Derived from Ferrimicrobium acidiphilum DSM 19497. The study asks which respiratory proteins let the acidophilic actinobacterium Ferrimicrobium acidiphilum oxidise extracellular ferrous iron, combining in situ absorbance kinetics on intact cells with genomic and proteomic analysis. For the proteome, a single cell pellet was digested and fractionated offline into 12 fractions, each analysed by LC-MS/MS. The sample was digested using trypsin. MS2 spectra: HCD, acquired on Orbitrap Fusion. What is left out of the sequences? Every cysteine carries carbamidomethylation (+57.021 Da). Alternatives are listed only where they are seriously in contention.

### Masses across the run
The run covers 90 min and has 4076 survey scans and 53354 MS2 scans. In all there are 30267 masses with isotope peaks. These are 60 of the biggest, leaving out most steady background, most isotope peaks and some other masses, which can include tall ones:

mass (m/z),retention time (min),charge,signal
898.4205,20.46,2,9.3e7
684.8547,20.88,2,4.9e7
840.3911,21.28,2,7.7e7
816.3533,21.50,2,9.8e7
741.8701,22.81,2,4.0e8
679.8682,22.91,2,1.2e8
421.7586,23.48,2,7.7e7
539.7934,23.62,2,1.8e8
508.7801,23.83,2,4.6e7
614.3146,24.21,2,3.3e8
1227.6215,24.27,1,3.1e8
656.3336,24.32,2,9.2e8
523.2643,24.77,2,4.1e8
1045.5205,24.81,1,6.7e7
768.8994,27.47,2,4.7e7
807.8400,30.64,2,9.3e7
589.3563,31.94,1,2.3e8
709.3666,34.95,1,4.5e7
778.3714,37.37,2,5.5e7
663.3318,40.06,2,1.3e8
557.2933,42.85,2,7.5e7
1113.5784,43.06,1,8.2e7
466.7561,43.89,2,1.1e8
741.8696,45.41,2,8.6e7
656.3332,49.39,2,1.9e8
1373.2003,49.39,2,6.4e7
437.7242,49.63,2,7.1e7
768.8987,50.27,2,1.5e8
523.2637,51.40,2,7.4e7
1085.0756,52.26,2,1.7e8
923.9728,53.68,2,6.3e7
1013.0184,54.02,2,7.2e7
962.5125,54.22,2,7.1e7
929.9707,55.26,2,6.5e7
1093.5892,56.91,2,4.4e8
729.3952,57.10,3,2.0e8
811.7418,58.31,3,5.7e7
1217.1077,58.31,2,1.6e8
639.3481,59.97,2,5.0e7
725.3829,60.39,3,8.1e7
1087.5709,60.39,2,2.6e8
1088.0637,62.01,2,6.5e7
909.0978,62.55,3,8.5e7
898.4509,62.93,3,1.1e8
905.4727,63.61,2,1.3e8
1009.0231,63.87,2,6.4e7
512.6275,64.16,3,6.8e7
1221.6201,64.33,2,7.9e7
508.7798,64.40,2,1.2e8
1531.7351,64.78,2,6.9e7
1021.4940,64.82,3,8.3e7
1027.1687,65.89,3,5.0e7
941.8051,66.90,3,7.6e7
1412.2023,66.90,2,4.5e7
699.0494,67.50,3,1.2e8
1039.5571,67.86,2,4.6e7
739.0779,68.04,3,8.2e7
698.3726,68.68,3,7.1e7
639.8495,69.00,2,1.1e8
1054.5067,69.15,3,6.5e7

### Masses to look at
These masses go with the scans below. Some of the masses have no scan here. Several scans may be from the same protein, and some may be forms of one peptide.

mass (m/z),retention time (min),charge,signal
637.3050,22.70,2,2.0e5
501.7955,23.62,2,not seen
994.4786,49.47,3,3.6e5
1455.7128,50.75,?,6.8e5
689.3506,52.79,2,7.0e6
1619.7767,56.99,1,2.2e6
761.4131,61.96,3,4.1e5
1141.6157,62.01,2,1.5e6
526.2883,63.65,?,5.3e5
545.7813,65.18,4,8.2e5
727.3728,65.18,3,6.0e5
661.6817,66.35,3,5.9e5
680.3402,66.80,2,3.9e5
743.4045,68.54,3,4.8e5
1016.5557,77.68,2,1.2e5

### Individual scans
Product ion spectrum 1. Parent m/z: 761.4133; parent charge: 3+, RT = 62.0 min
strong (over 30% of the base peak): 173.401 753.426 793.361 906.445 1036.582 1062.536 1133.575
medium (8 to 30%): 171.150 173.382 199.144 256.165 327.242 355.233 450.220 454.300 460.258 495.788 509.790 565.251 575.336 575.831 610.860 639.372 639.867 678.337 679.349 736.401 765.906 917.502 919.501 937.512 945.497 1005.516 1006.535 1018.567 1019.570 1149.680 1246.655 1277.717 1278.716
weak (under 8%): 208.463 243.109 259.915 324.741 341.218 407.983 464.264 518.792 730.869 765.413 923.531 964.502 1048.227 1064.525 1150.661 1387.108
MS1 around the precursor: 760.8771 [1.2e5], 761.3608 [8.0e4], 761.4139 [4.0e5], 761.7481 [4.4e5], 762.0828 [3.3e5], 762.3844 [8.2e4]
Peptide matches:
1) VVGVVGNQPSVLAGVLDIDSSEK, firm
From: Putative propionyl-CoA carboxylase beta chain 5 (accD52, A0A0D8FUH9)
Interpreted peaks: 906.45 y8; 1062.54 y10; 793.36 y7; 1133.58 y11; 1036.58 b11; 753.43 b8; 678.34 y6; 1005.52 y9; 1278.72 b14 13C; 1246.66 y12; 1277.72 b14; 919.50 b10-H2O; 355.23 b4; 937.51 b10; 565.25 y5; 1019.57 b11-NH3; 450.22 y4; 454.30 b5; 1018.57 b11-H2O; 1149.68 b12; 736.40 b8-NH3; 171.15 a2; 256.17 b3; 199.14 b2; 327.24 a4; 341.22 VLAG internal; 765.41 y15++; 964.50 y19++; 243.11 NQ internal

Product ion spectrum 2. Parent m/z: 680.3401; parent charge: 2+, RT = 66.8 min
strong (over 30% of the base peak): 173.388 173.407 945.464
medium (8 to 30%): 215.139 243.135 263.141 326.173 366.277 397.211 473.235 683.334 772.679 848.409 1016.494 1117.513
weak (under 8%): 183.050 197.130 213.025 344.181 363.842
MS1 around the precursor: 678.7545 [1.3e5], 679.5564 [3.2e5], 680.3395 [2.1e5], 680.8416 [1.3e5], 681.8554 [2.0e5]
Peptide matches:
1) ELTAPPFGHFPF, good
From: WD40-like Beta Propeller Repeat protein (FEAC_03170, A0A0D8FXK3)
Interpreted peaks: 945.46 y8; 473.24 y8++; 683.33 PPFGHF internal; 326.17 b3-H2O; 1016.49 y9; 215.14 a2; 263.14 y2; 848.41 y7; 243.14 b2; 397.21 b4-H2O; 344.18 b3

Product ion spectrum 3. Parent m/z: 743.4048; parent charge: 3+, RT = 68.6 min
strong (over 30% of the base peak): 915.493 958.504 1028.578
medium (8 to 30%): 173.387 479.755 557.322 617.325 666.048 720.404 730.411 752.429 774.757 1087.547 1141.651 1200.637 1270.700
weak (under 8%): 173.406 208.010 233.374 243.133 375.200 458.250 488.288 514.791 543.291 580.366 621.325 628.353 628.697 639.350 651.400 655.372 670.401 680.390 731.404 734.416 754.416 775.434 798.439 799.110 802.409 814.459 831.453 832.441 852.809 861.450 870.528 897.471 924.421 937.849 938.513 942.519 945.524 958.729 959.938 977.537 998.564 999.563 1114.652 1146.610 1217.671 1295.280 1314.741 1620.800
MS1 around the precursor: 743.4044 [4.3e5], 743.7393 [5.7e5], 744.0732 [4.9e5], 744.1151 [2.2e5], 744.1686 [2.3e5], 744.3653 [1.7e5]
Peptide matches:
1) IIHSSTLYLIEPMIELAER, firm
From: alanine--glyoxylate transaminase (davT2, A0A0D8FY66)
Interpreted peaks: 958.50 y8; 915.49 b8; 1028.58 b9; 1087.55 y9; 479.76 y8++; 730.41 y6; 617.33 y5; 752.43 b7; 1270.70 b11; 1141.65 b10; 1200.64 y10; 734.42 b7-H2O; 514.79 b9++; 861.45 y7; 488.29 y4; 458.25 b8++; 639.35 b6; 375.20 y3; 243.13 IE internal

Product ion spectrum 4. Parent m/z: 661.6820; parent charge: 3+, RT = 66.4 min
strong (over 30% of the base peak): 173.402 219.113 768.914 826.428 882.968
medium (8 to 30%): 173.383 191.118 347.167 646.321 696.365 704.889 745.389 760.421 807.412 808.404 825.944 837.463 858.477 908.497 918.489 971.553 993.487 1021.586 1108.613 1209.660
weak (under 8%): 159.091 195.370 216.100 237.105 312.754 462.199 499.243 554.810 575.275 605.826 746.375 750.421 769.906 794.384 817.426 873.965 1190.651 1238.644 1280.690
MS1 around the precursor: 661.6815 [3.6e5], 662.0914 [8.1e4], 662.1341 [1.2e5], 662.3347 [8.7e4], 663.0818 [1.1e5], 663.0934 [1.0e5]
Peptide matches:
1) FALDGAQATHLLVALDGDR, firm
From: Acyl-CoA dehydrogenase (acdA1, A0A0D8FY89)
Interpreted peaks: 882.97 y17++; 826.43 y16++; 768.91 y15++; 219.11 b2; 918.49 y18++; 191.12 a2; 858.48 y8; 745.39 y7; 646.32 y6; 347.17 y3; 1108.61 y10; 971.55 y9; 704.89 b14++; 1209.66 y11; 696.37 b14-NH3++; 873.97 y17-H2O++; 1280.69 y12; 462.20 y4; 817.43 y16-H2O++; 575.28 b6; 1238.64 b12; 554.81 y10++

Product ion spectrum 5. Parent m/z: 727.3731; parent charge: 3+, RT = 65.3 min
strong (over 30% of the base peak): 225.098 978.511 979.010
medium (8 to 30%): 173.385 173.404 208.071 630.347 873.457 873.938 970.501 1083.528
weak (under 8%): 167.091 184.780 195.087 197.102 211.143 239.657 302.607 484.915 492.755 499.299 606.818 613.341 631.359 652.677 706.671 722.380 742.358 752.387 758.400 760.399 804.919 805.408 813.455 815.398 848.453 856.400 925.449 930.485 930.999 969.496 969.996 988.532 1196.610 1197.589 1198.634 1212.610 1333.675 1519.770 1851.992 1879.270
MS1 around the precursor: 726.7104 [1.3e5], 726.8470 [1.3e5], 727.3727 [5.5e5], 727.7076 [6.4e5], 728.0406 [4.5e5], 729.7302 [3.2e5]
Peptide matches:
1) SHPIVQGQHININSFTMTR, good
From: WD40-like Beta Propeller Repeat protein (FEAC_03170, A0A0D8FXK3)
Interpreted peaks: 979.01 y17++ 13C; 978.51 y17++; 225.10 b2; 1083.53 y9; 970.50 y17-NH3++ 13C; 970.00 y17-NH3++; 197.10 a2; 652.68 y17+++; 856.40 y7; 969.50 y8; 1333.68 y11; 492.76 b9++; 1196.61 y10; 815.40 y14-NH3++; 742.36 y6

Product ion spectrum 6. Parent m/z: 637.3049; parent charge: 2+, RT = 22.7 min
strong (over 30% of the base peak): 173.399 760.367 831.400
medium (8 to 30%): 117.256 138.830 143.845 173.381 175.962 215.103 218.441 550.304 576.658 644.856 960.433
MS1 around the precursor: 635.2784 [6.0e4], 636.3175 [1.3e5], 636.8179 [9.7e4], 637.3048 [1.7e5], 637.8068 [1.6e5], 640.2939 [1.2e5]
Peptide matches:
1) VDVEAGGNLEDR, good
From: tRNA(Ile)-lysidine synthase (tilS, A0A0D8FVJ9)
Interpreted peaks: 831.40 y8; 760.37 y7; 960.43 y9; 215.10 b2

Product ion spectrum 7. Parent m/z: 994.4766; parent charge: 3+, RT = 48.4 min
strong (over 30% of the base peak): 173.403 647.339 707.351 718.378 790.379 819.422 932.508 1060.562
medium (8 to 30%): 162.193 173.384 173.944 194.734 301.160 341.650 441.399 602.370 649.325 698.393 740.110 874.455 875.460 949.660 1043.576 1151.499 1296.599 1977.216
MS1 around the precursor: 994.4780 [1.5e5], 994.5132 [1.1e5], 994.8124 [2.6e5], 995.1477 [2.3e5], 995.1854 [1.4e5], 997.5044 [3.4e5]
Peptide matches: unknown

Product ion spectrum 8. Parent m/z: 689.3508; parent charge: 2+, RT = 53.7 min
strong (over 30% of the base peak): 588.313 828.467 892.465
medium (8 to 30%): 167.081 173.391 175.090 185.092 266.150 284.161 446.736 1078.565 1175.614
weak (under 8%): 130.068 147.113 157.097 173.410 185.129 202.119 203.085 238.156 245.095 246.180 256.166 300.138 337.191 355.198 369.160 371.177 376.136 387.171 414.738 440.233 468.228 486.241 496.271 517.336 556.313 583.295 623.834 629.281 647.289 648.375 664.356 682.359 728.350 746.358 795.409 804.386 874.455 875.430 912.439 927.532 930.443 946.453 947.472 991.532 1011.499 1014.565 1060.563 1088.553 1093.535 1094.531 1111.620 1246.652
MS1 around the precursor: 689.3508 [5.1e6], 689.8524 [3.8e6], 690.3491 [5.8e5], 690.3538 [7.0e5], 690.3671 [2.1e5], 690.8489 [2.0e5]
Peptide matches: no reliable match

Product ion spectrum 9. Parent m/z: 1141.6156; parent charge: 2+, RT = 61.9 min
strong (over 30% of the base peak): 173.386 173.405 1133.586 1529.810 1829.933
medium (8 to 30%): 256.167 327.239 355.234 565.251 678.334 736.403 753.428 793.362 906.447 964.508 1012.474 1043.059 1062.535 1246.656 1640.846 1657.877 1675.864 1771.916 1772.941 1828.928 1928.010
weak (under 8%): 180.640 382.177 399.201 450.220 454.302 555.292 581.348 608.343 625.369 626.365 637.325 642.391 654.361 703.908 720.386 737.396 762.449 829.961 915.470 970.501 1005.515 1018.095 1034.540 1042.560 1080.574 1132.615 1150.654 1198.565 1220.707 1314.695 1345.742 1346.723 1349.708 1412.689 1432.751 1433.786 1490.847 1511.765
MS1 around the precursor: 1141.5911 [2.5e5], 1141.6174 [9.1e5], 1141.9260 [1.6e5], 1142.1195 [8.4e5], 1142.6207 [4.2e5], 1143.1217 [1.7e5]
The same neutral mass as scan 1, at another charge and at about the same time. Recurring here: that scan's y6, y7, y8, y9, y10, y11, y12 and y19++.
Peptide matches:
1) VVGVVGNQPSVLAGVLDIDSSEK, firm
From: Putative propionyl-CoA carboxylase beta chain 5 (accD52, A0A0D8FUH9)
Interpreted peaks: 1529.81 y15; 1133.59 y11; 1829.93 y18 13C; 753.43 b8; 355.23 b4; 1246.66 y12; 1828.93 y18; 1062.54 y10; 736.40 b8-NH3; 906.45 y8; 964.51 y19++; 793.36 y7; 565.25 y5; 327.24 a4; 256.17 b3; 1928.01 y19; 1771.92 y17; 678.33 y6; 1657.88 y16; 1640.85 y16-NH3; 1043.06 y21++ 13C; 454.30 b5; 608.34 b7-NH3; 450.22 y4; 1132.62 precursor-H2O++; 399.20 VGNQ internal; 1220.71 b13; 1042.56 y21++; 625.37 b7; 1345.74 y13; 1432.75 y14; 1005.52 y9

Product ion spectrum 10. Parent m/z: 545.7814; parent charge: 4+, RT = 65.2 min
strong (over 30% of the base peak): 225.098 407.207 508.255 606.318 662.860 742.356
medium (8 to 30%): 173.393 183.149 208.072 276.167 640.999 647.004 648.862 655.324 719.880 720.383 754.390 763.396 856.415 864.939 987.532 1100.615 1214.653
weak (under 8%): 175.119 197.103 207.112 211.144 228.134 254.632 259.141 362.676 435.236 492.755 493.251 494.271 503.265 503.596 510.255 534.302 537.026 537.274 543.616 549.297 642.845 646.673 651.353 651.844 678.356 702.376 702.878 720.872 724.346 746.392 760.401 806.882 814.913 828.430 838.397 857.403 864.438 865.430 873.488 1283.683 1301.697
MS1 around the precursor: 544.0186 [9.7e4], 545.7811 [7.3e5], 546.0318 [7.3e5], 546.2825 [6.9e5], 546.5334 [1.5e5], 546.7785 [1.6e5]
The same neutral mass as scan 5, at another charge and at about the same time. Recurring here: scan 5's b2, b9++ and y6.
Peptide matches:
1) SHPIVQGQHININSFTMTR, firm
From: WD40-like Beta Propeller Repeat protein (FEAC_03170, A0A0D8FXK3)
Interpreted peaks: 508.26 y4; 225.10 b2; 606.32 b11++; 407.21 y3; 662.86 b12++; 742.36 y6; 655.32 y5; 763.40 b14++; 754.39 b14-H2O++; 720.38 b13++ 13C; 719.88 b13++; 276.17 y2; 183.15 PI-CO internal; 864.94 y15-H2O++ 13C; 492.76 b9++; 864.44 y15-H2O++; 549.30 b10++; 211.14 PI internal; 197.10 a2; 724.35 y6-H2O; 254.63 y4++; 175.12 y1; 534.30 b5; 435.24 b4; 362.68 y6-H2O++; 493.25 QHIN internal; 228.13 VQ internal; 259.14 y2-NH3

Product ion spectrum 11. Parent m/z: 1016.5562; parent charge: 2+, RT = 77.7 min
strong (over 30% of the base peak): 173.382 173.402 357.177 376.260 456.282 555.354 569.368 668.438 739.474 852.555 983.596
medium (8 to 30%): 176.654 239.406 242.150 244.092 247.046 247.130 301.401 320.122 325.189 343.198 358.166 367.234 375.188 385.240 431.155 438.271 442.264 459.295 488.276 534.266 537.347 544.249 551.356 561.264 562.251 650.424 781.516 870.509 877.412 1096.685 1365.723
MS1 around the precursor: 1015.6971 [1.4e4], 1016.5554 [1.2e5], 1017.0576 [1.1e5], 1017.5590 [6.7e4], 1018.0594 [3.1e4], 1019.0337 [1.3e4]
Peptide matches: no peptide assigned

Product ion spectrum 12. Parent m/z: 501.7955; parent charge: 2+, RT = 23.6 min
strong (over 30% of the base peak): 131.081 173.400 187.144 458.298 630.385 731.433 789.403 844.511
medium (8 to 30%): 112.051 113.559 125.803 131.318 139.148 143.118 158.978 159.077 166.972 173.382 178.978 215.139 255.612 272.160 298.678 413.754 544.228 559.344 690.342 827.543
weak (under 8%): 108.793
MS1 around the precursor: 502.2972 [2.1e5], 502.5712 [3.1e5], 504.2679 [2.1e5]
Peptide matches:
1) SALTATPTLK, firm
From: Cyanophycinase (cphB, A0A0D8FUH3)
Interpreted peaks: 731.43 y7; 630.39 y6; 458.30 y4; 187.14 LT-CO internal; 844.51 y8; 131.08 a2; 159.08 b2; 559.34 y5; 413.75 y8-H2O++; 215.14 LT internal; 272.16 b3

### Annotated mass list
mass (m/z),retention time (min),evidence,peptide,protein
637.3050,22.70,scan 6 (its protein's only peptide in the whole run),VDVEAGGNLEDR,tilS (rests on one peptide)
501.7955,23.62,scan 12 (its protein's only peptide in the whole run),SALTATPTLK,cphB (rests on one peptide)
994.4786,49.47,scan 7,unassigned,-
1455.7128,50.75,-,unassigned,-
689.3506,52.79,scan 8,unassigned,-
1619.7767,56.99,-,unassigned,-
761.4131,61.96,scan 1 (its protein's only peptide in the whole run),VVGVVGNQPSVLAGVLDIDSSEK,accD52 (rests on one peptide)
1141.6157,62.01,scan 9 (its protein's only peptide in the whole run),VVGVVGNQPSVLAGVLDIDSSEK,accD52 (rests on one peptide)
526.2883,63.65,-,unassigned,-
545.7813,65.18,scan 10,SHPIVQGQHININSFTMTR,WD40-like Beta Propeller Repeat protein (A0A0D8FXK3)
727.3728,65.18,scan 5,SHPIVQGQHININSFTMTR,WD40-like Beta Propeller Repeat protein (A0A0D8FXK3)
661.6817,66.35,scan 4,FALDGAQATHLLVALDGDR,acdA1
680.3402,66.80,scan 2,ELTAPPFGHFPF,WD40-like Beta Propeller Repeat protein (A0A0D8FXK3)
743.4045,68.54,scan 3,IIHSSTLYLIEPMIELAER,davT2
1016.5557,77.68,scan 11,unassigned,-

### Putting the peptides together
- Scans 2, 5 and 10: 2 peptides of WD40-like Beta Propeller Repeat protein (FEAC_03170, A0A0D8FXK3). These scans cover residues 72-83 and 117-135 of its 331 residues.